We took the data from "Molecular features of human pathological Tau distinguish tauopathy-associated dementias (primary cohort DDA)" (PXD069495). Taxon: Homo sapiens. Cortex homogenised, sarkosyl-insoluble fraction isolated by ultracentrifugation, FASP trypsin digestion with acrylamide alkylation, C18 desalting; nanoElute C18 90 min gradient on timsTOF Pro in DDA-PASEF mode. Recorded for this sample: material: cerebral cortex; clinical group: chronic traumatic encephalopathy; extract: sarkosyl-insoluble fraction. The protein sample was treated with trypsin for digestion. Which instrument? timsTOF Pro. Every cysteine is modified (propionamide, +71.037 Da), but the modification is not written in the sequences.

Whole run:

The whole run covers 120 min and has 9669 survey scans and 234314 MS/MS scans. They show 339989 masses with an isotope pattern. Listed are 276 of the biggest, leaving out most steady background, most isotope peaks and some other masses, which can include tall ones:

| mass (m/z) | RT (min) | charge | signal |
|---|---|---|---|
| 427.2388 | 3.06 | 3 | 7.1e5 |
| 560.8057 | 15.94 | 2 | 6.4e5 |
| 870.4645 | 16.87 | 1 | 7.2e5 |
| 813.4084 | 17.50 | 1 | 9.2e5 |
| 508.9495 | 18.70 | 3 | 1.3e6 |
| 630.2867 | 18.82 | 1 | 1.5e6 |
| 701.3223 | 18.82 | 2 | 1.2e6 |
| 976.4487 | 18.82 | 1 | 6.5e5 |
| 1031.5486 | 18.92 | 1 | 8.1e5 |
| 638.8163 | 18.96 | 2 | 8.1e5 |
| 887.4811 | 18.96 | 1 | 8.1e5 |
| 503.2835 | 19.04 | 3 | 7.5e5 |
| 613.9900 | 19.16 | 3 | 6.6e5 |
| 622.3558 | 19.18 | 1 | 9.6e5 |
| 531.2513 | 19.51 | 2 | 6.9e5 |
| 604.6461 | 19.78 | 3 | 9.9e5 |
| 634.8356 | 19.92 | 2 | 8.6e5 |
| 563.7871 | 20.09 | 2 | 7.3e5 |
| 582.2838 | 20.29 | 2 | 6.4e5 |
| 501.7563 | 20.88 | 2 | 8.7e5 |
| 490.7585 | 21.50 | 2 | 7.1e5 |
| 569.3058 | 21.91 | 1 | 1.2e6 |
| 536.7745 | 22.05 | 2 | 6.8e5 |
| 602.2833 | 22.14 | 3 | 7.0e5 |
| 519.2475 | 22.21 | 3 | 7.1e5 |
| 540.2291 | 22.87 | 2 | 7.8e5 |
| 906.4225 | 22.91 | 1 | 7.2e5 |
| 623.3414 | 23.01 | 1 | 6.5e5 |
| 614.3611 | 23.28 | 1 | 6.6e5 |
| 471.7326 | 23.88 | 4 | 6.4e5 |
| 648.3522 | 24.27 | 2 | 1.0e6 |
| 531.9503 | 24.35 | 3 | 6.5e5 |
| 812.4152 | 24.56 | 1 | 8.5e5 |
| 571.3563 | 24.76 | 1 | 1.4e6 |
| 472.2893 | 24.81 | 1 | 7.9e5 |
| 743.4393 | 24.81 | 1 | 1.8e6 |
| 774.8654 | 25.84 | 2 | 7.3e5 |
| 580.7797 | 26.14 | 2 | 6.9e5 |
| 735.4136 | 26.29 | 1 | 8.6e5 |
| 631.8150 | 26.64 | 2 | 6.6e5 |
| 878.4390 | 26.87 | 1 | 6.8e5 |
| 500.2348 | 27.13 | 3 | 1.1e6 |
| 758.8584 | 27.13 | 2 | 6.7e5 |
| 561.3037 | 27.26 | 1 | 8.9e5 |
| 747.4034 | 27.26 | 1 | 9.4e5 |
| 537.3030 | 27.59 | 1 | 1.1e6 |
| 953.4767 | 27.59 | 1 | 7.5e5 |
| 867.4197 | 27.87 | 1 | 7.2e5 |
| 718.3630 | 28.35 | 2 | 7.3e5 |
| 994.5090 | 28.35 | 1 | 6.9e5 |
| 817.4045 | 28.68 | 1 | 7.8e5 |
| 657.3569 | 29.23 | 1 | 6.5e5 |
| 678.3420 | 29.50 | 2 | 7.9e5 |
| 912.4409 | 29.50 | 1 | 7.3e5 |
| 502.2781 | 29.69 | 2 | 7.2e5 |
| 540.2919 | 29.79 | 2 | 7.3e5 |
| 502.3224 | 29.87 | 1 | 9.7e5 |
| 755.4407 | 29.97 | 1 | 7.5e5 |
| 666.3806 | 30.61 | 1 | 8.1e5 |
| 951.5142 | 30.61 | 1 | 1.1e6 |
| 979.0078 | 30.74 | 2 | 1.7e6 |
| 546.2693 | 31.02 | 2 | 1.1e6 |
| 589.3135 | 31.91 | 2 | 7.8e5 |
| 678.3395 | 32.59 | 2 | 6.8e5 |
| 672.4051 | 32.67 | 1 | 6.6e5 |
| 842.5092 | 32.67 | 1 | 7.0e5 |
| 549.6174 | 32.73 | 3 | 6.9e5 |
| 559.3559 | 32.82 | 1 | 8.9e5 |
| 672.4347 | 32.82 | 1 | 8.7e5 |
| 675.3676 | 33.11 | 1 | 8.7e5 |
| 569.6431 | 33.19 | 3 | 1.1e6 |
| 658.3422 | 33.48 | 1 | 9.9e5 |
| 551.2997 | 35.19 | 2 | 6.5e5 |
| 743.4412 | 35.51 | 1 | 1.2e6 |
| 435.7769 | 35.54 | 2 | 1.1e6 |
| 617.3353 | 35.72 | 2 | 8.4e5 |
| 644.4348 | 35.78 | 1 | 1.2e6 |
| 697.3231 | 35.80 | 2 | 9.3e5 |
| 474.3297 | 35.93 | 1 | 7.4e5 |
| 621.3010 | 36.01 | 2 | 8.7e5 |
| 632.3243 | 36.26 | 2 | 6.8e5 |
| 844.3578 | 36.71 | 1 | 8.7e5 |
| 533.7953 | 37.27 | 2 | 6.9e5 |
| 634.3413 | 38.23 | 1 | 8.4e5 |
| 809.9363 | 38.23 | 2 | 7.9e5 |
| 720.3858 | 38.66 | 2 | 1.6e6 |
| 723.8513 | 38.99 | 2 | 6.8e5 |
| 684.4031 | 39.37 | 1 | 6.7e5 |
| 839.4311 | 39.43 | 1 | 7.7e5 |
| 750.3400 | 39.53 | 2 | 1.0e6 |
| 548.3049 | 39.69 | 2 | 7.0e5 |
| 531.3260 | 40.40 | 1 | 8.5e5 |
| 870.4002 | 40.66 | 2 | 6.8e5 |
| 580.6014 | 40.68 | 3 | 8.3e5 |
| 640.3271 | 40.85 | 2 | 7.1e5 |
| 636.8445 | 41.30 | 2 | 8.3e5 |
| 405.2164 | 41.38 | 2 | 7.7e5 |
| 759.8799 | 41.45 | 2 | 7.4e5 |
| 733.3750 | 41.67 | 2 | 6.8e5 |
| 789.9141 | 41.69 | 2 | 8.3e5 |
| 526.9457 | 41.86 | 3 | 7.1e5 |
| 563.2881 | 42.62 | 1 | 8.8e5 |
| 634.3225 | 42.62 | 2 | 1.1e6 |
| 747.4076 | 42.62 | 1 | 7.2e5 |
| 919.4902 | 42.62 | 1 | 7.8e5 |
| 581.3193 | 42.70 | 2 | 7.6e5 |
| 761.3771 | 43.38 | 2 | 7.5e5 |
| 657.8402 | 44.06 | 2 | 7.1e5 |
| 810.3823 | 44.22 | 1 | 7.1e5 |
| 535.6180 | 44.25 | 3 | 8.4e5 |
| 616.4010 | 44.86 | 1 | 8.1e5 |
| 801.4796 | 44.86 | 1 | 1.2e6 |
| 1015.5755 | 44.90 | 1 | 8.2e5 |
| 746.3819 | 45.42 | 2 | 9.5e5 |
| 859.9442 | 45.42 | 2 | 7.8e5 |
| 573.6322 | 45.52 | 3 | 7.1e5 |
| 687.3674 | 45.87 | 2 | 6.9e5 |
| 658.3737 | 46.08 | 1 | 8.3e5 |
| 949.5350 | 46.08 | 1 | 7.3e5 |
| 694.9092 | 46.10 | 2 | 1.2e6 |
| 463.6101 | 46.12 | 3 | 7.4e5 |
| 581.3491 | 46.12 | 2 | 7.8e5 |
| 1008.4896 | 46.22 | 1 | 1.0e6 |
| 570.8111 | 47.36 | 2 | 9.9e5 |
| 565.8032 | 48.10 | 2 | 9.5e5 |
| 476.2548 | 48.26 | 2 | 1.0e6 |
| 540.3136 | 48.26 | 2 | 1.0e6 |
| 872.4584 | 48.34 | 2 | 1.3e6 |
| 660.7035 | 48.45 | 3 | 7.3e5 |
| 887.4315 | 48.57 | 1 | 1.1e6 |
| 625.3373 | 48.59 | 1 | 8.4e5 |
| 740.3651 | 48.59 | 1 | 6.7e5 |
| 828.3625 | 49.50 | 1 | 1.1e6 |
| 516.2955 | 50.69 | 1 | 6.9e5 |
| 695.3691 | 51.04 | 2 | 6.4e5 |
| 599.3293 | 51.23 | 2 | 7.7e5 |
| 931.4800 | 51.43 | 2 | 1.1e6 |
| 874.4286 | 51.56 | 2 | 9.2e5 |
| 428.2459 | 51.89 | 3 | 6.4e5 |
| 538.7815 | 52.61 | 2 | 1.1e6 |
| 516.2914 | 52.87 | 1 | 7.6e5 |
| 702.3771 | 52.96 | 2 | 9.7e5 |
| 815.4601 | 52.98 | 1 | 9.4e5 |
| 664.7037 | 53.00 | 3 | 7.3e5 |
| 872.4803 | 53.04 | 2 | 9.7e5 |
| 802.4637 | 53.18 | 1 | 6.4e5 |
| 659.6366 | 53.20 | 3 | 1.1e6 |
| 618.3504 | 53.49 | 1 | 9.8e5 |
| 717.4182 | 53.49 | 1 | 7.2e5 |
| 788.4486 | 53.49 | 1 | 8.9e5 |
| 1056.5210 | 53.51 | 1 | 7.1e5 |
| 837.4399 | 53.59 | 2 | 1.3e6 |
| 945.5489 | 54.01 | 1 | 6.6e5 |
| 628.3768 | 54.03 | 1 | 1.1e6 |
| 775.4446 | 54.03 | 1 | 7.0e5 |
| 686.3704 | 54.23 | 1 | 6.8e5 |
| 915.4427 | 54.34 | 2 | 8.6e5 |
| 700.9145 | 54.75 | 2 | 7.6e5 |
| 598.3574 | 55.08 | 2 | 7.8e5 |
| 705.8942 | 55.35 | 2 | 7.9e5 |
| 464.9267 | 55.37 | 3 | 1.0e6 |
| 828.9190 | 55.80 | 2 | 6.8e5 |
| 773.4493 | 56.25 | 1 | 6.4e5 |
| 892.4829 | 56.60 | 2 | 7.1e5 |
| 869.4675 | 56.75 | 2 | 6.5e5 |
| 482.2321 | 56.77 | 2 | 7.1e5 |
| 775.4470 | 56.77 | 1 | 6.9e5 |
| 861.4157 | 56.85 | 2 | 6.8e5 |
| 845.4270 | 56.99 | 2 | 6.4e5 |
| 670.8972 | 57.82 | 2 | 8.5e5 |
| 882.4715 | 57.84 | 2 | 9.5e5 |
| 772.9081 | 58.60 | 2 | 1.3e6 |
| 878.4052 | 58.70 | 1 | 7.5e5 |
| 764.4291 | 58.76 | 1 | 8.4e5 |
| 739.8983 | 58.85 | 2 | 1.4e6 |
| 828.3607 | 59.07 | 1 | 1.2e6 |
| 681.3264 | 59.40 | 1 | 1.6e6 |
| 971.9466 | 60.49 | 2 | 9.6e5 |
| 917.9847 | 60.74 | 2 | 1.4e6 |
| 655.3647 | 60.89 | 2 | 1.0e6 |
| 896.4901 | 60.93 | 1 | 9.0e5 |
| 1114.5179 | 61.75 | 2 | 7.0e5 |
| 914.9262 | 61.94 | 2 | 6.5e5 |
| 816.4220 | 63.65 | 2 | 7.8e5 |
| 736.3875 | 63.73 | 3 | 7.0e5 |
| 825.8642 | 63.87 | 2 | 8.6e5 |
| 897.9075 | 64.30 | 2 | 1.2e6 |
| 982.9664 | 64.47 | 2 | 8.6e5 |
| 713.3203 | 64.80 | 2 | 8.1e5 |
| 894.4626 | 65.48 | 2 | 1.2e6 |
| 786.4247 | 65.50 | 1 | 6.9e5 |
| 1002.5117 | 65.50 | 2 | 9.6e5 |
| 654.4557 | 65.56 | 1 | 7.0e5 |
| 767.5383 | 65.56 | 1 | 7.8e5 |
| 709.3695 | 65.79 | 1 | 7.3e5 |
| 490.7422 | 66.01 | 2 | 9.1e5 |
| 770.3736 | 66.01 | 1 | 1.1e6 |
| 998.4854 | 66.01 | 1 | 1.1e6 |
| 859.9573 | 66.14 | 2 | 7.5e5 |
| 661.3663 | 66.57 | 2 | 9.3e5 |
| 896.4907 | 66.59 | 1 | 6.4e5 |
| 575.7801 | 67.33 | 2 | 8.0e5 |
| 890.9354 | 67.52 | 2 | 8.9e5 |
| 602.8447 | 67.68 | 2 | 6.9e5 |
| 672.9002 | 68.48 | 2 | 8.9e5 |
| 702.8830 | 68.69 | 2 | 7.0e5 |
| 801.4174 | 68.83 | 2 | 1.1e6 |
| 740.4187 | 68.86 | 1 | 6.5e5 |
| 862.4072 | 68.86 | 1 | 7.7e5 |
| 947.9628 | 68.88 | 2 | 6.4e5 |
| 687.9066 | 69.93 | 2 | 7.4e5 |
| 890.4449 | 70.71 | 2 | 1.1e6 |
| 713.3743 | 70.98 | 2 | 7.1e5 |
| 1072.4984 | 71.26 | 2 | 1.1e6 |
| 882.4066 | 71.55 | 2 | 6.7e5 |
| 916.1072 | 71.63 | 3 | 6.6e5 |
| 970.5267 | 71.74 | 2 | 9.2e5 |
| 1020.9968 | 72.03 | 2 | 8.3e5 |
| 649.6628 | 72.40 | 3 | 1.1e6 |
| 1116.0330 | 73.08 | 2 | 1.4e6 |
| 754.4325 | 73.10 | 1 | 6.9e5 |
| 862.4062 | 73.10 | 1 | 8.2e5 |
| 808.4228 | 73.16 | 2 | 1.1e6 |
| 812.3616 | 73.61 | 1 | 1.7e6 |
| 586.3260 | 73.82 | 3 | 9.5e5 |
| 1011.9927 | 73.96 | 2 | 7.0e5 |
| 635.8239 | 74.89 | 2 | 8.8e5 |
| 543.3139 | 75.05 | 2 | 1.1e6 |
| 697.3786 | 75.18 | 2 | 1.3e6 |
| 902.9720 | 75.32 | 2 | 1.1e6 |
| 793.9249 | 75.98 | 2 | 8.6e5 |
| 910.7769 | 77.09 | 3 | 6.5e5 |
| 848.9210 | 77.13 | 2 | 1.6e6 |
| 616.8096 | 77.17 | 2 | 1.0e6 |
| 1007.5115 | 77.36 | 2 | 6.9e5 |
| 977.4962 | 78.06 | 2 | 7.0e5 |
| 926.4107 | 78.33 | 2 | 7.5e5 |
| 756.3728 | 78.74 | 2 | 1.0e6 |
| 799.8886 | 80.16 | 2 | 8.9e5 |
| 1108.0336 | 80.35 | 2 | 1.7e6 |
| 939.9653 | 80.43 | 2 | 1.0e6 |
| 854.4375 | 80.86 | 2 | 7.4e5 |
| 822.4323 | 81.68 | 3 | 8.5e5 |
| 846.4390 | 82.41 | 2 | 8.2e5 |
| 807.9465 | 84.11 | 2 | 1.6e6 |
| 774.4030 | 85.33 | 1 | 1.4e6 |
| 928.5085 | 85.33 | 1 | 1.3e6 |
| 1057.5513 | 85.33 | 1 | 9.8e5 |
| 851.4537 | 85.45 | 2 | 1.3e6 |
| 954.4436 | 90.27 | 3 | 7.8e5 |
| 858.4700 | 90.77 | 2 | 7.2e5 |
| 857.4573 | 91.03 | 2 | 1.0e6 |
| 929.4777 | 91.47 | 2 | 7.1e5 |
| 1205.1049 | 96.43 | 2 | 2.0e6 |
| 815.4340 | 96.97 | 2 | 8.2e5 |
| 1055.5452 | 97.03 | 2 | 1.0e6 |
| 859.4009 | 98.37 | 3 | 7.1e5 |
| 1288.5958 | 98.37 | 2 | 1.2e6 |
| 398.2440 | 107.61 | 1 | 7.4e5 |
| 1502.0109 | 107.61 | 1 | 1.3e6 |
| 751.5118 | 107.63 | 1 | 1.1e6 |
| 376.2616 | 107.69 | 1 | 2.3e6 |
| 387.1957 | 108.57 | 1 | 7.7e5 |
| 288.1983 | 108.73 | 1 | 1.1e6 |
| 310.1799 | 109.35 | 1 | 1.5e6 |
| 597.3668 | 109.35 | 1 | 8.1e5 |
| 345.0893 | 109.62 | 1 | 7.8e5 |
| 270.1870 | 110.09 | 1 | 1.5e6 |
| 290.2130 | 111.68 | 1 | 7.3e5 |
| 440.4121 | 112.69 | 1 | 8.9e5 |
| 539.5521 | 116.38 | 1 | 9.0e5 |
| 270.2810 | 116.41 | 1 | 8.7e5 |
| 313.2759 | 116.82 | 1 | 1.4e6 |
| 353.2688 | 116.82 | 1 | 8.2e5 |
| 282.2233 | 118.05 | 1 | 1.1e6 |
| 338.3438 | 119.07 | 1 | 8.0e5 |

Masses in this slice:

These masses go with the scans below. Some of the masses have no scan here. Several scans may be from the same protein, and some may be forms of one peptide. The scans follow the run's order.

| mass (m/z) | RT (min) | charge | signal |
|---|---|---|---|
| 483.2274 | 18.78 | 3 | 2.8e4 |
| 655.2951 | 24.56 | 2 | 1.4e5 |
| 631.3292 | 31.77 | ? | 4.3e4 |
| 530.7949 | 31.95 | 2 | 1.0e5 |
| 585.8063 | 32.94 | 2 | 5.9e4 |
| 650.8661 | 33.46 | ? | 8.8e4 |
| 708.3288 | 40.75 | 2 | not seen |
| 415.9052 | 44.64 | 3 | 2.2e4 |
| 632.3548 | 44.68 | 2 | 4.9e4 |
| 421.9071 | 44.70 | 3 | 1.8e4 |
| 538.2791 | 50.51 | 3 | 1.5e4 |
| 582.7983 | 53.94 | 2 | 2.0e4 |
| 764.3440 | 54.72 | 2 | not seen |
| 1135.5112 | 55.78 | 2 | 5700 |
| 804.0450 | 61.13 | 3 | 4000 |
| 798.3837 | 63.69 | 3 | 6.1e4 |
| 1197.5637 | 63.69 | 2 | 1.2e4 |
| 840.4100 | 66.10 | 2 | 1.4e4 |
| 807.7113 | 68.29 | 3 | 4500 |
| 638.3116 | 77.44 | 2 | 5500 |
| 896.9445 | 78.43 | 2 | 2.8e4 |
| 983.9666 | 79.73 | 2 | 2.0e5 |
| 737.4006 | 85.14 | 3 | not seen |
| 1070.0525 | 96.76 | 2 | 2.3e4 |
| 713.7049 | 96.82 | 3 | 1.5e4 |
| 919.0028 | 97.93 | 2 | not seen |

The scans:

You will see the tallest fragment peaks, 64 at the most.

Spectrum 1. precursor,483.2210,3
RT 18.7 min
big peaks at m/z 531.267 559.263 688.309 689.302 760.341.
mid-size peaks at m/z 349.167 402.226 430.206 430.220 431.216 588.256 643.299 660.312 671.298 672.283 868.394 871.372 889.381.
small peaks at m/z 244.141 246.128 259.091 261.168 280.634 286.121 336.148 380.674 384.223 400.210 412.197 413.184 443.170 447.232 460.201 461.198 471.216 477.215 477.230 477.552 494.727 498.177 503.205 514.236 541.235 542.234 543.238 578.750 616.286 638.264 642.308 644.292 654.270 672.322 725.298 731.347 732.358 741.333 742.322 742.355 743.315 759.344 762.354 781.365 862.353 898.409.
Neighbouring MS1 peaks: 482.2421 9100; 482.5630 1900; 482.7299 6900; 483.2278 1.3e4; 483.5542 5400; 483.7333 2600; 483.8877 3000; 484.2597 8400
Plausible peptides:
1. RSWEEAET(-h2o)QCR [probable, 90%]
Fragment annotation: 349.167 y2 | 477.230 y3 | 280.634 y4^2 | 689.302 y5 | 760.341 y6 | 380.674 y6^2 | 889.381 y7 | 244.141 b2 | 430.220 b3 | 559.263 b4 | 688.309 b5 | 759.344 b6 | 460.201 y3-17 | 543.238 y4-17 | 671.298 y5-18 | 672.283 y5-17 | 743.315 y6-17 | 542.234 b4-17 | 336.148 b5-17^2 | 741.333 b6-18 | 742.322 b6-17 | 541.235 b9-18^2 | 402.226 a3 | 531.267 a4 | 660.312 a5 | 731.347 a6 | 477.215 p-18^3 | 259.091 EE internal | 477.552 p-18^3 isotope

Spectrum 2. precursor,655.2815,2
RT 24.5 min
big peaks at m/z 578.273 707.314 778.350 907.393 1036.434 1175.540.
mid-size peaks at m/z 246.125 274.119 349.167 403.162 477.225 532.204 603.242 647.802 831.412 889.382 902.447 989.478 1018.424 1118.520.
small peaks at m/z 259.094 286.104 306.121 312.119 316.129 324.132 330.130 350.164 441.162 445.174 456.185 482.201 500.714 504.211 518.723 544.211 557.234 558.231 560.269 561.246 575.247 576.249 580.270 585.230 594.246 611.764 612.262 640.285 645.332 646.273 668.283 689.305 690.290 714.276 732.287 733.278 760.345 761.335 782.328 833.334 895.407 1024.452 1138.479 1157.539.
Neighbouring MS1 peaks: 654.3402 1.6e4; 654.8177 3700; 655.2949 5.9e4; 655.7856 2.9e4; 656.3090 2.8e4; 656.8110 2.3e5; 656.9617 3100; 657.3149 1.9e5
Plausible peptides:
1. SWEEAETQCR [secure, 99%]
Fragment annotation: 349.167 y2 | 477.225 y3 | 578.273 y4 | 707.314 y5 | 778.350 y6 | 907.393 y7 | 1036.434 y8 | 518.723 y8^2 | 611.764 y9^2 | 274.119 b2 | 403.162 b3 | 532.204 b4 | 603.242 b5 | 732.287 b6 | 833.334 b7 | 560.269 y4-18 | 561.246 y4-17 | 689.305 y5-18 | 690.290 y5-17 | 760.345 y6-18 | 761.335 y6-17 | 889.382 y7-18 | 1018.424 y8-18 | 585.230 b5-18 | 714.276 b6-18 | 246.125 a2 | 504.211 a4 | 575.247 a5 | 646.273 p-18^2 | 259.094 EE internal | 312.119 EEA-18 internal | 316.129 WE internal | 330.130 EEA internal | 445.174 WEE internal | 612.262 y9^2 isotope

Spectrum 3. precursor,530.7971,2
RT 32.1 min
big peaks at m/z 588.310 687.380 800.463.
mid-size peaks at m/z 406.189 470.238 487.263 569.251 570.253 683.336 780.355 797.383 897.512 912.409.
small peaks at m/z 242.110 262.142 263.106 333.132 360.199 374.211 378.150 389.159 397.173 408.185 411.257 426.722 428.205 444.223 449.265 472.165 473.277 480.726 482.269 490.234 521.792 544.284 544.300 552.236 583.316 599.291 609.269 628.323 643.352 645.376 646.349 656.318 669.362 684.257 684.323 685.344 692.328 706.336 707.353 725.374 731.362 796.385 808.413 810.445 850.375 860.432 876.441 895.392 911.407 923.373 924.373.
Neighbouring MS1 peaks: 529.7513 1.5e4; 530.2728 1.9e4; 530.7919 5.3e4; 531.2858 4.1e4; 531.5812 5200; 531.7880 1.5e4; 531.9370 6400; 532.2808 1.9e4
Plausible peptides:
1. YPIVTPSQR [secure, 99%]
Fragment annotation: 487.263 y4 | 588.310 y5 | 687.380 y6 | 800.463 y7 | 897.512 y8 | 449.265 y8^2 | 374.211 b3 | 473.277 b4 | 470.238 y4-17 | 521.792 p-18^2

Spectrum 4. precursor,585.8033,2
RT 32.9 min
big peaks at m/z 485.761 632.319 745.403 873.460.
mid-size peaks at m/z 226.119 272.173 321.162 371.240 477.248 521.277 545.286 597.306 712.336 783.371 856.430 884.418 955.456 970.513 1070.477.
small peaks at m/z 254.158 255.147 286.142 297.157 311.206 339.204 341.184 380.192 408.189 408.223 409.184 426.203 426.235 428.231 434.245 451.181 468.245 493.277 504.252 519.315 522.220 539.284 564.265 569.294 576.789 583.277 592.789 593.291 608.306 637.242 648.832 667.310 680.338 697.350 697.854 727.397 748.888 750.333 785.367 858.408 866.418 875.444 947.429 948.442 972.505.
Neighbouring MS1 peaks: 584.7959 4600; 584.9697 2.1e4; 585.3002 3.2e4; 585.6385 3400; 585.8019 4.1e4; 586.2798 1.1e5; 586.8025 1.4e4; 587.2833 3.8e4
Plausible peptides:
1. EAPQISCVPR [secure, 99%]
Fragment annotation: 272.173 y2 | 371.240 y3 | 545.286 y4 | 632.319 y5 | 745.403 y6 | 873.460 y7 | 970.513 y8 | 485.761 y8^2 | 521.277 y9^2 | 426.203 b4 | 539.284 b5 | 255.147 y2-17 | 727.397 y6-18 | 856.430 y7-17 | 428.231 y7-18^2 | 477.248 y8-17^2 | 408.189 b4-18 | 608.306 b6-18 | 576.789 p-18^2 | 226.119 PQ internal | 297.157 APQ internal | 339.204 PQI internal | 426.235 PQIS internal

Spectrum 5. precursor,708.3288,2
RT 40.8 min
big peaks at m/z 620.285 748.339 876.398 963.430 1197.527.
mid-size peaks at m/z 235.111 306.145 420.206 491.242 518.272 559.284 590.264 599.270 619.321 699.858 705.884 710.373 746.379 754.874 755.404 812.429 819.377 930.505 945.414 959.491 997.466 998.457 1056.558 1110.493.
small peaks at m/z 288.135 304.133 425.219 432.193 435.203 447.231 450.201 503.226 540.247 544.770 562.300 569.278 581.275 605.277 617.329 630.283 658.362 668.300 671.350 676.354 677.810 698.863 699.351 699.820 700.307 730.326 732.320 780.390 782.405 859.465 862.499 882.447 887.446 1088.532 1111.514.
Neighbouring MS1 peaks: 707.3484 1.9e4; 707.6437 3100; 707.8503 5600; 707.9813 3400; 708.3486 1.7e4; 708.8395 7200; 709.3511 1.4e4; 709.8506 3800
Plausible peptides:
1. AFSFSGAQEACAR [secure, 99%]
Fragment annotation: 420.206 y3 | 491.242 y4 | 620.285 y5 | 748.339 y6 | 819.377 y7 | 876.398 y8 | 963.430 y9 | 1110.493 y10 | 1197.527 y11 | 599.270 y11^2 | 306.145 b3 | 540.247 b5 | 668.300 b7 | 730.326 y6-18 | 945.414 y9-18 | 590.264 y11-18^2 | 288.135 b3-18 | 435.203 b4-18 | 699.820 p-17^2

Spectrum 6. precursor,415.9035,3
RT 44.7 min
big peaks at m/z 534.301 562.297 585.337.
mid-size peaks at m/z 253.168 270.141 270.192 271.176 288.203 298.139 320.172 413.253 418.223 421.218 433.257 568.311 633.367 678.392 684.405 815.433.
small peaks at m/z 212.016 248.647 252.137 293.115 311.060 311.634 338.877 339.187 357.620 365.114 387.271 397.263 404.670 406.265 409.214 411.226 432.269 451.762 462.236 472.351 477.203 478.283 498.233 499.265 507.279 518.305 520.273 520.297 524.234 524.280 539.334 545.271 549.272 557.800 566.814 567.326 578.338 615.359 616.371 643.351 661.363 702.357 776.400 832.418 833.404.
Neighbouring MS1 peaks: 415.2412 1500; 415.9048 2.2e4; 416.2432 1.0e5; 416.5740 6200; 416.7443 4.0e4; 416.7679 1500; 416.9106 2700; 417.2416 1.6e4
Plausible peptides:
1. LRYEVDT(-h2o)VLR [favoured, 80%]
2. LRYEVD(-h2o)TVLR [outside chance, 5%]
Positional isomers that this scan does not fully resolve.
Fragment annotation for the first candidate: 288.203 y2 | 387.271 y3 | 585.337 y5 | 684.405 y6 | 566.814 y9^2 | 270.192 b2 | 433.257 b3 | 562.297 b4 | 661.363 b5 | 776.400 b6 | 271.176 y2-17 | 567.326 y5-18 | 568.311 y5-17 | 557.800 y9-18^2 | 253.168 b2-17 | 545.271 b4-17 | 643.351 b5-18 | 421.218 b7-18^2 | 534.301 a4 | 293.115 YE internal | 298.139 VDT(-h2o) internal | 320.172 RY internal | 411.226 DT(-h2o)VL internal

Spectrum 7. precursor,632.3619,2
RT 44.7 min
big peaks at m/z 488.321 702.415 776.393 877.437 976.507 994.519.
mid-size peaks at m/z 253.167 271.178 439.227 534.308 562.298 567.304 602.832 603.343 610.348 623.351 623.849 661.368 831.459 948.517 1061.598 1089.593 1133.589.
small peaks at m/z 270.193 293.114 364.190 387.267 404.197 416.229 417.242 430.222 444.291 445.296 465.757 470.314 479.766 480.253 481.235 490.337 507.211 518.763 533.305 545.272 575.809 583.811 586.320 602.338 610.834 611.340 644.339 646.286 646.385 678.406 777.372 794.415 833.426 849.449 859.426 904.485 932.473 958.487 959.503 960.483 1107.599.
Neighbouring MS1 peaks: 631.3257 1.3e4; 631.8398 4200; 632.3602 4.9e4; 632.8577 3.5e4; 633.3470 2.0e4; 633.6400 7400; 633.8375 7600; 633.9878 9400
Plausible peptides:
1. LRYEVDTVLR [secure, 99%]
Fragment annotation: 387.267 y3 | 488.321 y4 | 603.343 y5 | 702.415 y6 | 831.459 y7 | 416.229 y7^2 | 994.519 y8 | 575.809 y9^2 | 270.193 b2 | 562.298 b4 | 661.368 b5 | 776.393 b6 | 877.437 b7 | 439.227 b7^2 | 976.507 b8 | 1089.593 b9 | 271.178 y2-17 | 470.314 y4-18 | 586.320 y5-17 | 1133.589 y9-17 | 567.304 y9-17^2 | 253.167 b2-17 | 545.272 b4-17 | 644.339 b5-17 | 859.426 b7-18 | 430.222 b7-18^2 | 958.487 b8-18 | 480.253 b8-17^2 | 849.449 a7 | 948.517 a8 | 1061.598 a9 | 623.351 p-18^2 | 623.849 p-17^2 | 293.114 YE internal | 507.211 YEVD internal

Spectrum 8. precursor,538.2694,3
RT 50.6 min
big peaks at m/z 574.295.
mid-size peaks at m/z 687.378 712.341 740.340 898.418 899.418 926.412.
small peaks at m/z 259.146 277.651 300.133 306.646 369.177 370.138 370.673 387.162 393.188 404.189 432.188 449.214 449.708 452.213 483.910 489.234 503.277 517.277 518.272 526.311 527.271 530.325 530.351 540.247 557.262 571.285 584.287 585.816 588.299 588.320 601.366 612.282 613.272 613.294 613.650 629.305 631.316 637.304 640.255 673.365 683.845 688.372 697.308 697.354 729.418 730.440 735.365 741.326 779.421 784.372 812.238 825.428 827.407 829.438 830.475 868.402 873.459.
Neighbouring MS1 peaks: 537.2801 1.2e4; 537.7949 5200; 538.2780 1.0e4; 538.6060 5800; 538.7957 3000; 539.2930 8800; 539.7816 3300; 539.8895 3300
Plausible peptides:
1. YREYQWIGLNDR [secure, 99%]
Fragment annotation: 404.189 y3 | 517.277 y4 | 574.295 y5 | 687.378 y6 | 873.459 y7 | 483.910 y11^3 | 449.214 b3 | 612.282 b4 | 306.646 b4^2 | 740.340 b5 | 370.673 b5^2 | 926.412 b6 | 387.162 y3-17 | 557.262 y5-17 | 432.188 b3-17 | 540.247 b8-17^2 | 584.287 a4 | 712.341 a5 | 898.418 a6 | 899.418 a6 isotope

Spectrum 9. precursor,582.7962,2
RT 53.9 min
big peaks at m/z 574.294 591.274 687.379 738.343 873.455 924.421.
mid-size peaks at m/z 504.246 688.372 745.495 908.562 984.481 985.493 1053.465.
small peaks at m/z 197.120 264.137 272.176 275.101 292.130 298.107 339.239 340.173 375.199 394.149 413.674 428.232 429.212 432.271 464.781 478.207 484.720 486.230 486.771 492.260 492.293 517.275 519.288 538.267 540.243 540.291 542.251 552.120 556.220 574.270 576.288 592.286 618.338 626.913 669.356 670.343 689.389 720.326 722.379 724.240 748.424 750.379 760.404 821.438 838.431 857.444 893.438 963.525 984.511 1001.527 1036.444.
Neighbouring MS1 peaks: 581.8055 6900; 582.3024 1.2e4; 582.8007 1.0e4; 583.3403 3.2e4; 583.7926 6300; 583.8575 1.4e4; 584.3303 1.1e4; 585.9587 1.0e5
Relative to scan 8, the neutral mass is about 448.21 Da lighter. The peaks in common include scan 8's y4, y5, y6 and y7. Shifted by that mass: scan 8's b5 to 292.130 (b2 here), b6 to 478.207 (b3 here).
Plausible peptides:
1. YQWIGLNDR [secure, 99%]
Fragment annotation: 517.275 y4 | 574.294 y5 | 687.379 y6 | 873.455 y7 | 1001.527 y8 | 292.130 b2 | 478.207 b3 | 670.343 y6-17 | 428.232 y7-18^2 | 984.481 y8-17 | 492.260 y8-18^2 | 275.101 b2-17 | 857.444 b7-18 | 264.137 a2

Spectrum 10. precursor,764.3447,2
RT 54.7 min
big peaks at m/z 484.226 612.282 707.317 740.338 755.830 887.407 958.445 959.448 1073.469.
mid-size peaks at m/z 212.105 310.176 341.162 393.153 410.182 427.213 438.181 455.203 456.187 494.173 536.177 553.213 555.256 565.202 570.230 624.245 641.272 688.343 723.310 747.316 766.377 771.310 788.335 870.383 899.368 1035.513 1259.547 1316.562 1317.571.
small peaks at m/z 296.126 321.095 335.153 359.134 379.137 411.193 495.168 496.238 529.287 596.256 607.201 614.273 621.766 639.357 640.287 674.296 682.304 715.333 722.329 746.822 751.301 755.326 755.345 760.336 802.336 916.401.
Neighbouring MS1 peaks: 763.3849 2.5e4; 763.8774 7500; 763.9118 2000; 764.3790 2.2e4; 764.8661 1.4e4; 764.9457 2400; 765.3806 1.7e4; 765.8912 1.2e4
Plausible peptides:
1. NPGWDAFQGACYK [secure, 99%]
Fragment annotation: 310.176 y2 | 484.226 y3 | 555.256 y4 | 612.282 y5 | 740.338 y6 | 887.407 y7 | 958.445 y8 | 1073.469 y9 | 1259.547 y10 | 1316.562 y11 | 707.317 y12^2 | 212.105 b2 | 455.203 b4 | 570.230 b5 | 641.272 b6 | 788.335 b7 | 916.401 b8 | 723.310 y6-17 | 870.383 y7-17 | 621.766 y10-17^2 | 438.181 b4-17 | 624.245 b6-17 | 771.310 b7-17 | 899.368 b8-17 | 760.336 a7 | 755.326 p-18^2 | 755.830 p-17^2 | 341.162 PGW internal | 359.134 GWD internal | 456.187 PGWD internal | 674.296 PGWDAF internal | 1317.571 y11 isotope

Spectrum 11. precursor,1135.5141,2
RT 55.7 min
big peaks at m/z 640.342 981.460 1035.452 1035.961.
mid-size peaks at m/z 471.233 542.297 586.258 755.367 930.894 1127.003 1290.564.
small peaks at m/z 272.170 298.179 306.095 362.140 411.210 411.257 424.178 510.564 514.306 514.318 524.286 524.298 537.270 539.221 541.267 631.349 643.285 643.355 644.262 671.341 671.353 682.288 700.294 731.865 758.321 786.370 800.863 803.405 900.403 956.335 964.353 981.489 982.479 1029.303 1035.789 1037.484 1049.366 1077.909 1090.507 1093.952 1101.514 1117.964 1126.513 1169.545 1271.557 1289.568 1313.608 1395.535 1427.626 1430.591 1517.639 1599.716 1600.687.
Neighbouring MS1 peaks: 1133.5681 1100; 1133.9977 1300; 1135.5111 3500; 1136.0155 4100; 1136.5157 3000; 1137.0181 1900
Plausible peptides:
1. SIPIMEDGGGGSSTPEDPAEAPR [secure, 99%]
Fragment annotation: 272.170 y2 | 640.342 y6 | 755.367 y7 | 981.460 y9 | 1169.545 y11 | 1313.608 y13 | 1427.626 y15 | 1599.716 y17 | 1035.452 y21^2 | 298.179 b3 | 411.257 b4 | 542.297 b5 | 671.341 b6 | 786.370 b7 | 900.403 b9 | 1289.568 b14 | 524.286 b5-18 | 1271.557 b14-18 | 514.306 a5 | 1126.513 p-18^2 | 1127.003 p-17^2 | 1035.961 y21^2 isotope

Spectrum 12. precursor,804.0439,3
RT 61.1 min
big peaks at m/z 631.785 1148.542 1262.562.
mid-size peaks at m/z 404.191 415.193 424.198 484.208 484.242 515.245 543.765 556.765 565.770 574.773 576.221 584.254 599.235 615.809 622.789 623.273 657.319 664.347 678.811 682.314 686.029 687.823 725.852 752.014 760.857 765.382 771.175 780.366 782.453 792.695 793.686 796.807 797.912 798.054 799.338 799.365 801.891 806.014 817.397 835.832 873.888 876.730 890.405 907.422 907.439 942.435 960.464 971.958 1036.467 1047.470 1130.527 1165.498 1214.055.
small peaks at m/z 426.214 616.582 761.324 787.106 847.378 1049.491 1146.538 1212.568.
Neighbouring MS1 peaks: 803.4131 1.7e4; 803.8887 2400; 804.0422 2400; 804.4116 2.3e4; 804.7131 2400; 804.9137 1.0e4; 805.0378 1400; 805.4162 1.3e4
Plausible peptides:
1. M(ox)YGAHLASISTPEEQDFINN(deam)R [uncertain, 60%]
2. M(ox)YGAHLASISTPEEQDFIN(deam)NR [outside chance, 35%]
Positional isomers that this scan does not fully resolve.
Fragment annotation for the first candidate: 404.191 y3 | 664.347 y5 | 907.422 y7 | 1036.467 y8 | 1165.498 y9 | 1262.562 y10 | 631.785 y10^2 | 682.314 y11^2 | 576.221 b5 | 847.378 b8 | 424.198 b8^2 | 960.464 b9 | 1148.542 b11 | 574.773 b11^2 | 687.823 b13^2 | 873.888 b16^2 | 890.405 y7-17 | 622.789 y10-18^2 | 623.273 y10-17^2 | 415.193 b8-18^2 | 942.435 b9-18 | 515.245 b10-18^2 | 1130.527 b11-18 | 565.770 b11-18^2 | 678.811 b13-18^2 | 484.208 PEEQ internal | 599.235 PEEQD internal

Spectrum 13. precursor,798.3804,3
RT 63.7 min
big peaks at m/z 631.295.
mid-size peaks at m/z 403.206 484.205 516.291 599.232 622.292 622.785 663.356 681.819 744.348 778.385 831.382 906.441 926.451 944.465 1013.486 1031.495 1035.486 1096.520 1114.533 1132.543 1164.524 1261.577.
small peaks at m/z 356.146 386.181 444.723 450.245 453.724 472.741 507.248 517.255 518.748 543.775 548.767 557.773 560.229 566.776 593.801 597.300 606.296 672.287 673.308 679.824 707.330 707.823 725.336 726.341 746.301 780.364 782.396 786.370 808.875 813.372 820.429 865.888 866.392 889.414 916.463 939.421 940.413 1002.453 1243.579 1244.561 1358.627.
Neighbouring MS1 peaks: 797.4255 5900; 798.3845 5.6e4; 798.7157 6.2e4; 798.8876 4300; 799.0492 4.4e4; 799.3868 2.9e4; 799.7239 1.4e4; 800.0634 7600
Plausible peptides:
1. MYGAHLASISTPEEQDFINNR [secure, 99%]
Fragment annotation: 403.206 y3 | 516.291 y4 | 663.356 y5 | 778.385 y6 | 906.441 y7 | 453.724 y7^2 | 1035.486 y8 | 1164.524 y9 | 1261.577 y10 | 631.295 y10^2 | 681.819 y11^2 | 725.336 y12^2 | 560.229 b5 | 673.308 b6 | 744.348 b7 | 831.382 b8 | 944.465 b9 | 472.741 b9^2 | 1031.495 b10 | 1132.543 b11 | 566.776 b11^2 | 1358.627 b13 | 679.824 b13^2 | 865.888 b16^2 | 939.421 b17^2 | 386.181 y3-17 | 889.414 y7-17 | 444.723 y7-18^2 | 1243.579 y10-18 | 1244.561 y10-17 | 622.292 y10-18^2 | 622.785 y10-17^2 | 726.341 b7-18 | 813.372 b8-18 | 926.451 b9-18 | 1013.486 b10-18 | 507.248 b10-18^2 | 1114.533 b11-18 | 557.773 b11-18^2 | 606.296 b12-18^2 | 356.146 PEE internal | 484.205 PEEQ internal | 599.232 PEEQD internal | 746.301 PEEQDF internal | 866.392 b16^2 isotope

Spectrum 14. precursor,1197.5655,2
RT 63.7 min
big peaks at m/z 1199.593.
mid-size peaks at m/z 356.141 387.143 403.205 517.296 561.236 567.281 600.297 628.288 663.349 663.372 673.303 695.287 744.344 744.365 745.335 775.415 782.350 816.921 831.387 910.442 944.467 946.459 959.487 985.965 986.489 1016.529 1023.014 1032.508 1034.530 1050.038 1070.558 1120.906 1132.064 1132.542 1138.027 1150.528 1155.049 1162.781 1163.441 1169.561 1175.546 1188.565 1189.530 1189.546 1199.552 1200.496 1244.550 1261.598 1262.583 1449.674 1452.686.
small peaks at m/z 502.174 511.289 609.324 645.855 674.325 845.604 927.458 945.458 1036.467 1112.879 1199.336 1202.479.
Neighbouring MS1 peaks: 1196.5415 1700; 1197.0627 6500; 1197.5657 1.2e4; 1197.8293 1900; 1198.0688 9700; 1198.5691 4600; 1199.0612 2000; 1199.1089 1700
Plausible peptides:
1. MYGAHLASISTPEEQDFINNR selected as M+1 [favoured, 75%]
2. MYGAHLASISTPEEQ(deam)DFINNR [outside chance, 10%]
3. another sequence or form [outside chance, 15%]
A deamidated peptide is hard to tell from a heavier isotope of the unmodified one.
Fragment annotation for the first candidate: 403.205 y3 | 663.349 y5 | 1261.598 y10 | 1449.674 y12 | 985.965 y17^2 | 673.303 b6 | 744.344 b7 | 831.387 b8 | 944.467 b9 | 1132.542 b11 | 1244.550 y10-17 | 1188.565 p-17^2 | 502.174 EEQD internal

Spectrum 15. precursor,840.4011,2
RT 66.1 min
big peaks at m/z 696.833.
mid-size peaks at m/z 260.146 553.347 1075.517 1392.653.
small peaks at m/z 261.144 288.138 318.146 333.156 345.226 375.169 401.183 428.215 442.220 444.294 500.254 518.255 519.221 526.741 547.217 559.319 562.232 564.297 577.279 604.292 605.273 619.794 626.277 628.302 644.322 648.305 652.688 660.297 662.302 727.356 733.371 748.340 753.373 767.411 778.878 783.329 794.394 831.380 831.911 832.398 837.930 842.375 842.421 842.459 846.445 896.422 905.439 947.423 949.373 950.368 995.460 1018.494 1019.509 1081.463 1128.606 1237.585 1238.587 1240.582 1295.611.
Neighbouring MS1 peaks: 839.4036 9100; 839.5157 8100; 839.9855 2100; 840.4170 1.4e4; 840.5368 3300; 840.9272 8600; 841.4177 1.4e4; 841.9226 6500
Plausible peptides:
1. CLPGYGGDLCDVGLR [secure, 99%]
Fragment annotation: 345.226 y3 | 444.294 y4 | 559.319 y5 | 733.371 y6 | 846.445 y7 | 1018.494 y9 | 1075.517 y10 | 1238.587 y11 | 619.794 y11^2 | 1295.611 y12 | 648.305 y12^2 | 1392.653 y13 | 696.833 y13^2 | 753.373 y14^2 | 288.138 b2 | 442.220 b4 | 605.273 b5 | 662.302 b6 | 947.423 b9 | 260.146 a2 | 577.279 a5 | 831.380 p-18^2 | 318.146 PGY internal | 375.169 PGYG internal | 547.217 PGYGGD internal

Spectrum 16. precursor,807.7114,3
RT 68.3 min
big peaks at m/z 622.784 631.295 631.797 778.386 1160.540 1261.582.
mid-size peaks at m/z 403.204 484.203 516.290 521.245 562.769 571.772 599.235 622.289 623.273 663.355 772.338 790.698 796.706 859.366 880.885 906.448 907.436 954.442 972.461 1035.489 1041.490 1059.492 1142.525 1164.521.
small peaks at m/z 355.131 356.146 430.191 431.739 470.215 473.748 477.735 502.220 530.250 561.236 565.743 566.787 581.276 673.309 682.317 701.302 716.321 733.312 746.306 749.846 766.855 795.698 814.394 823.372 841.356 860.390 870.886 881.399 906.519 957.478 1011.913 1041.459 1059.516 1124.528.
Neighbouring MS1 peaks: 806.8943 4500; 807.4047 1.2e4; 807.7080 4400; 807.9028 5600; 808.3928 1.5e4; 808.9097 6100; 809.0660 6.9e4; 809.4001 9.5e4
Plausible peptides:
1. (fo)-MYGAHLASISTPEEQDFINNR [outside chance, 30%]
2. another sequence or form [favoured, 70%]
Fragment annotation: 403.204 y3 | 516.290 y4 | 663.355 y5 | 778.386 y6 | 906.448 y7 | 1035.489 y8 | 1164.521 y9 | 1261.582 y10 | 631.295 y10^2 | 701.302 b6 | 772.338 b7 | 859.366 b8 | 430.191 b8^2 | 972.461 b9 | 1059.492 b10 | 530.250 b10^2 | 1160.540 b11 | 622.289 y10-18^2 | 622.784 y10-17^2 | 673.309 y11-17^2 | 716.321 y12-18^2 | 841.356 b8-18 | 954.442 b9-18 | 477.735 b9-18^2 | 1041.490 b10-18 | 521.245 b10-18^2 | 1142.525 b11-18 | 571.772 b11-18^2 | 870.886 b16-18^2 | 356.146 PEE internal | 484.203 PEEQ internal | 631.797 y10^2 isotope

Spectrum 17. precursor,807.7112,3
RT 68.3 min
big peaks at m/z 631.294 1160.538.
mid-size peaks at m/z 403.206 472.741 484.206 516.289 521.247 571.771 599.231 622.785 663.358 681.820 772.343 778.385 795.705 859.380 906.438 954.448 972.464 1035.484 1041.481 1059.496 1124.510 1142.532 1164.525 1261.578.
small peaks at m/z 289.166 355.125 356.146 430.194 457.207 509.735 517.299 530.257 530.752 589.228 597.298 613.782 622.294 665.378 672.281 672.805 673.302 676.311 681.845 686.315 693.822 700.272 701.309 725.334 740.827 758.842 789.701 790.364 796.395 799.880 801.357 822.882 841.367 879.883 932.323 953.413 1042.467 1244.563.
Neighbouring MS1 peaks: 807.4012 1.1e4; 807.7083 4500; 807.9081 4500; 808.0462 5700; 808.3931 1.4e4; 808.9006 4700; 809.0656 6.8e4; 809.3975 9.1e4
Plausible peptides:
1. (fo)-MYGAHLASISTPEEQDFINNR [uncertain, 45%]
2. another sequence or form [uncertain, 55%]
Fragment annotation: 289.166 y2 | 403.206 y3 | 516.289 y4 | 663.358 y5 | 778.385 y6 | 906.438 y7 | 1035.484 y8 | 1164.525 y9 | 1261.578 y10 | 631.294 y10^2 | 681.820 y11^2 | 725.334 y12^2 | 701.309 b6 | 772.343 b7 | 859.380 b8 | 430.194 b8^2 | 972.464 b9 | 1059.496 b10 | 530.257 b10^2 | 1160.538 b11 | 693.822 b13^2 | 879.883 b16^2 | 953.413 b17^2 | 509.735 y8-17^2 | 1244.563 y10-17 | 622.294 y10-18^2 | 622.785 y10-17^2 | 672.805 y11-18^2 | 673.302 y11-17^2 | 841.367 b8-18 | 954.448 b9-18 | 1041.481 b10-18 | 521.247 b10-18^2 | 1142.532 b11-18 | 571.771 b11-18^2 | 356.146 PEE internal | 484.206 PEEQ internal | 599.231 PEEQD internal

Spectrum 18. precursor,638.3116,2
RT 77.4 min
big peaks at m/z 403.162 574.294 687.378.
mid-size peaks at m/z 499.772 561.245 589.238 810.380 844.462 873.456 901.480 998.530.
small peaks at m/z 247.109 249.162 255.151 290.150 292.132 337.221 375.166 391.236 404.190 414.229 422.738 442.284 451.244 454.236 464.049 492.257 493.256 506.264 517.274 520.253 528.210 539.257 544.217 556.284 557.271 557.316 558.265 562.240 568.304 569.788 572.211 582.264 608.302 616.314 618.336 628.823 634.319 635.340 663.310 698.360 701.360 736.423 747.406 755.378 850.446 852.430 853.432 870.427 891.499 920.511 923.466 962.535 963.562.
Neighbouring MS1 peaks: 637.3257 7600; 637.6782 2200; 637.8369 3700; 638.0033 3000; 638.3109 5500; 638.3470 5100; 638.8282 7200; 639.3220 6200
Compared with scan 9, the neutral mass is about 111.03 Da heavier. Recurring here: that scan's y4, y5, y6 and y7. Shifted by that mass: that scan's b2 to 403.162 (b3 here), b3 to 589.238 (b4 here).
Plausible peptides:
1. (pyro)-EYQWIGLNDR [favoured, 75%]
2. another sequence or form [outside chance, 25%]
Fragment annotation: 290.150 y2 | 404.190 y3 | 517.274 y4 | 574.294 y5 | 687.378 y6 | 873.456 y7 | 403.162 b3 | 589.238 b4 | 556.284 y5-18 | 557.271 y5-17 | 492.257 y8-18^2 | 572.211 b4-17 | 247.109 a2 | 375.166 a3 | 561.245 a4

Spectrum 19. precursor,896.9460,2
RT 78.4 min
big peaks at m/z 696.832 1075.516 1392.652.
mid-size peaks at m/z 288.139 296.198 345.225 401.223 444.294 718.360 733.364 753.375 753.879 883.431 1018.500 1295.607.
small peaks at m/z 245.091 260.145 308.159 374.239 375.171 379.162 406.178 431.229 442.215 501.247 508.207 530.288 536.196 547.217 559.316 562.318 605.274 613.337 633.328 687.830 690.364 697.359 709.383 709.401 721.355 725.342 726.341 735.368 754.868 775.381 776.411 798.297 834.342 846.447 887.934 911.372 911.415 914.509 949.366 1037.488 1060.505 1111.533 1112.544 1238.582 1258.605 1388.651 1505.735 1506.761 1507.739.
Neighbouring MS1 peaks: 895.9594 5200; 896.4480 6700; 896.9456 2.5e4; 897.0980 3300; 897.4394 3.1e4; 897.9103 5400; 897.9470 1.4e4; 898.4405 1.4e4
Compared with scan 15, the neutral mass is about 113.09 Da heavier. Recurring here: that scan's y7, y9, y10, y11, y12, y13, y13^2 and y14^2. Moved by the same mass: scan 15's b2 to 401.223 (b3 here), b5 to 718.360 (b6 here), b6 to 775.381 (b7 here), b9 to 1060.505 (b10 here).
Plausible peptides:
1. LCLPGYGGDLCDVGLR [secure, 99%]
Fragment annotation: 345.225 y3 | 444.294 y4 | 559.316 y5 | 733.364 y6 | 846.447 y7 | 1018.500 y9 | 1075.516 y10 | 1238.582 y11 | 1295.607 y12 | 1392.652 y13 | 696.832 y13^2 | 1505.735 y14 | 753.375 y14^2 | 288.139 b2 | 401.223 b3 | 718.360 b6 | 775.381 b7 | 1060.505 b10 | 501.247 y9-17^2 | 687.830 y13-18^2 | 260.145 a2 | 690.364 a6 | 887.934 p-18^2 | 431.229 LPGY internal | 442.215 CLPG internal | 547.217 PGYGGD internal | 753.879 y14^2 isotope

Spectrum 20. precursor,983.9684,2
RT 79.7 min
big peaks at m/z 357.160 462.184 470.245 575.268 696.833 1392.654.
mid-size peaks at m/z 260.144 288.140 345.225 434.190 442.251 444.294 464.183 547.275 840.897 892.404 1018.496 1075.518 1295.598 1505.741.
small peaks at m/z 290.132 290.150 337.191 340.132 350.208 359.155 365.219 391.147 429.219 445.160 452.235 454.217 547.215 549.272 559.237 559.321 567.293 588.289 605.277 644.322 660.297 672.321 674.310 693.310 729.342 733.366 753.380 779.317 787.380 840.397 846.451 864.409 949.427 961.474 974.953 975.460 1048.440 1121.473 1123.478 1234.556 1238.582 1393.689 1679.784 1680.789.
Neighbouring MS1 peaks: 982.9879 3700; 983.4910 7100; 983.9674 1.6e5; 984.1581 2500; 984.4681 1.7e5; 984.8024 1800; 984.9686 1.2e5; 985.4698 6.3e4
Relative to scan 19, the neutral mass is about 174.04 Da heavier. The peaks in common include that scan's y9, y10, y11, y12, y13, y13^2, y14 and y14^2. Moved by the same mass: that scan's b2 to 462.184 (b3 here), b3 to 575.268 (b4 here), b6 to 892.404 (b7 here), b7 to 949.427 (b8 here), b10 to 1234.556 (b11 here).
Plausible peptides:
1. CLCLPGYGGDLCDVGLR [secure, 99%]
Fragment annotation: 345.225 y3 | 444.294 y4 | 559.321 y5 | 733.366 y6 | 846.451 y7 | 961.474 y8 | 1018.496 y9 | 1075.518 y10 | 1238.582 y11 | 1295.598 y12 | 1392.654 y13 | 696.833 y13^2 | 1505.741 y14 | 753.380 y14^2 | 1679.784 y15 | 840.397 y15^2 | 288.140 b2 | 462.184 b3 | 575.268 b4 | 672.321 b5 | 729.342 b6 | 892.404 b7 | 949.427 b8 | 1121.473 b10 | 1234.556 b11 | 260.144 a2 | 434.190 a3 | 547.275 a4 | 644.322 a5 | 864.409 a7 | 974.953 p-18^2 | 547.215 PGYGGD internal | 840.897 y15^2 isotope | 975.460 p-18^2 isotope

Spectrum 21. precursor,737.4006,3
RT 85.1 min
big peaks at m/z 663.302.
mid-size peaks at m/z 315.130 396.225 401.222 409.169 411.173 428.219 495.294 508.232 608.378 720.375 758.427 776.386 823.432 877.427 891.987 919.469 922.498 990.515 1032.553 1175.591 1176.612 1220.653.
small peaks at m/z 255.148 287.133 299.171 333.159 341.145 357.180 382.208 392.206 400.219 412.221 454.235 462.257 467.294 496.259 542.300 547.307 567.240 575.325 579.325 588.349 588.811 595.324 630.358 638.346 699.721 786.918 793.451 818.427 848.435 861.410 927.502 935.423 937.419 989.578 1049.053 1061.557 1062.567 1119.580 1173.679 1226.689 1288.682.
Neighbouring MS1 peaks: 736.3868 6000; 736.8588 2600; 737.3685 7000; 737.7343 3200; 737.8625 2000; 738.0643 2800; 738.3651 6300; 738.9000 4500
Plausible peptides:
1. IAGDAPLQGVLGGALTIPCHVH [secure, 99%]
Fragment annotation: 255.148 y2 | 392.206 y3 | 663.302 y5 | 776.386 y6 | 877.427 y7 | 990.515 y8 | 1061.557 y9 | 1175.591 y11 | 1288.682 y12 | 786.918 y15^2 | 891.987 y17^2 | 927.502 y18^2 | 1049.053 y21^2 | 357.180 b4 | 428.219 b5 | 638.346 b7 | 823.432 b9 | 922.498 b10 | 1220.653 b14 | 400.219 a5 | 299.171 LQG internal | 315.130 AGDA internal | 341.145 GDAP internal | 396.225 PLQG internal | 495.294 PLQGV internal | 508.232 PCHV internal | 608.378 PLQGVL internal | 1062.567 y9 isotope

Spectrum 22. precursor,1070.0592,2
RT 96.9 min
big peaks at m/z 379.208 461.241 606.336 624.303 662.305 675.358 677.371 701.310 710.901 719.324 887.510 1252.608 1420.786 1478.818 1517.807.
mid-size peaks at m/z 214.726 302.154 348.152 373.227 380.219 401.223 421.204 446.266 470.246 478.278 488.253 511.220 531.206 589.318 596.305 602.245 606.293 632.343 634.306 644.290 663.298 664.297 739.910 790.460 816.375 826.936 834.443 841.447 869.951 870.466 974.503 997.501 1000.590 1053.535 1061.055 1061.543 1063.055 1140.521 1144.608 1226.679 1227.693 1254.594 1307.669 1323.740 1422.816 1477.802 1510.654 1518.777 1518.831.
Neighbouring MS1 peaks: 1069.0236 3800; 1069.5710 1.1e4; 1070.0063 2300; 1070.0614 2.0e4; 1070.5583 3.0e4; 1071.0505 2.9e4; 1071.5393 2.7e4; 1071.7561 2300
Plausible peptides:
1. MGLVSCGPPPELPLAQVFGR [secure, 99%]
Fragment annotation: 379.208 y3 | 478.278 y4 | 606.336 y5 | 677.371 y6 | 790.460 y7 | 887.510 y8 | 1000.590 y9 | 1226.679 y11 | 1323.740 y12 | 1420.786 y13 | 710.901 y13^2 | 1477.802 y14 | 869.951 y16^2 | 302.154 b3 | 401.223 b4 | 488.253 b5 | 662.305 b6 | 719.324 b7 | 816.375 b8 | 1252.608 b12 | 589.318 y5-17 | 470.246 b5-18 | 644.290 b6-18 | 701.310 b7-18 | 373.227 a4 | 634.306 a6 | 1061.055 p-18^2 | 1061.543 p-17^2 | 1478.818 y14 isotope

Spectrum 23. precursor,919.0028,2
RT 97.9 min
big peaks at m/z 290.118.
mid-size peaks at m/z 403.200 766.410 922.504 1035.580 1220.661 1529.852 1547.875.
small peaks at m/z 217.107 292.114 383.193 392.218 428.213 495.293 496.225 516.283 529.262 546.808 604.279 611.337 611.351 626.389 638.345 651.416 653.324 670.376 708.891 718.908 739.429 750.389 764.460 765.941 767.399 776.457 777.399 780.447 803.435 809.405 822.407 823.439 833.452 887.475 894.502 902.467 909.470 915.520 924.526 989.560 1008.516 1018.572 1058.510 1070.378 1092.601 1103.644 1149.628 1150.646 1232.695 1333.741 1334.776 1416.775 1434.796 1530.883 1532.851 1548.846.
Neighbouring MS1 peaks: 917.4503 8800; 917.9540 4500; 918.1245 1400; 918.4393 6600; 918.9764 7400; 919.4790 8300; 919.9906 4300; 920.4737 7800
Compared with scan 21, this peptide measures about 373.19 Da lighter. The peaks in common include that scan's b5, b7, b9, b10 and b14. Shifted by that mass: scan 21's y5 to 290.118 (y2 here), y6 to 403.200 (y3 here).
Plausible peptides:
1. IAGDAPLQGVLGGALTIPC [secure, 99%]
Fragment annotation: 290.118 y2 | 403.200 y3 | 428.213 b5 | 638.345 b7 | 766.410 b8 | 823.439 b9 | 922.504 b10 | 1035.580 b11 | 1092.601 b12 | 1149.628 b13 | 1220.661 b14 | 1333.741 b15 | 1434.796 b16 | 1547.875 b17 | 1416.775 b16-18 | 1529.852 b17-18 | 894.502 a10 | 495.293 PLQGV internal

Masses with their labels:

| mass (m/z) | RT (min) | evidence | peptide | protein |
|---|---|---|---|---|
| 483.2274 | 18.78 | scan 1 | RSWEEAET(-h2o)QCR | BCAN |
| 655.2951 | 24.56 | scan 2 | SWEEAETQCR | BCAN |
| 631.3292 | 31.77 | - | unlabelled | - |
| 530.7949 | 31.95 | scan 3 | YPIVTPSQR | BCAN |
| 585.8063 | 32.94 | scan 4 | EAPQISCVPR | BCAN |
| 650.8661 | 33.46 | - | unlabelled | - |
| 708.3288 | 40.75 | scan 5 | AFSFSGAQEACAR | BCAN |
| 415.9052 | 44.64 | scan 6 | LRYEVDT(-h2o)VLR (site uncertain) | BCAN |
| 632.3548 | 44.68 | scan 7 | LRYEVDTVLR | BCAN |
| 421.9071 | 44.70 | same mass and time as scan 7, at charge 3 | LRYEVDTVLR | BCAN |
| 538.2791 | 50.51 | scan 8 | YREYQWIGLNDR | BCAN |
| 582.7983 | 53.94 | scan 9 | YQWIGLNDR | BCAN (or a close relative) |
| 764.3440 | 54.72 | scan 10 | NPGWDAFQGACYK | BCAN |
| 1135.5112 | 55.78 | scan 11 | SIPIMEDGGGGSSTPEDPAEAPR | BCAN |
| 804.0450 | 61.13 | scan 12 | M(ox)YGAHLASISTPEEQDFINN(deam)R (site uncertain) | BCAN |
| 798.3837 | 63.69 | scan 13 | MYGAHLASISTPEEQDFINNR | BCAN |
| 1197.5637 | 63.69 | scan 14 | MYGAHLASISTPEEQDFINNR selected as M+1 (uncertain) | BCAN |
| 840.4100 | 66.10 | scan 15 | CLPGYGGDLCDVGLR | BCAN |
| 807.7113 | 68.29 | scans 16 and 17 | (fo)-MYGAHLASISTPEEQDFINNR (only a guess) | BCAN, if the peptide is right |
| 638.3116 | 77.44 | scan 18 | (pyro)-EYQWIGLNDR (uncertain) | BCAN, if the peptide is right |
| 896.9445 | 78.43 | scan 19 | LCLPGYGGDLCDVGLR | BCAN |
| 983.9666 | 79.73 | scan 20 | CLCLPGYGGDLCDVGLR | BCAN |
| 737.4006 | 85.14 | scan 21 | IAGDAPLQGVLGGALTIPCHVH | BCAN |
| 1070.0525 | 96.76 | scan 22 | MGLVSCGPPPELPLAQVFGR | BCAN |
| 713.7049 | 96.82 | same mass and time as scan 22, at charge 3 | MGLVSCGPPPELPLAQVFGR | BCAN |
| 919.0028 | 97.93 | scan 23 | IAGDAPLQGVLGGALTIPC | BCAN |

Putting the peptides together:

- Scans 1, 2, 3, 4, 5, 6, 7, 8, 9, 10, 11, 12, 13, 14, 15, 19, 20, 21, 22 and 23: 17 peptides of Brevican core protein (BCAN, Q96GW7). These scans cover residues 39-60, 169-181, 313-321, 407-429, 670-686, 689-701, 707-750, 810-829, 832-841 and 865-874 of its 911 residues. 1 of the peptides could also come from a close relative. Scans 16, 17 and 18 may belong here too.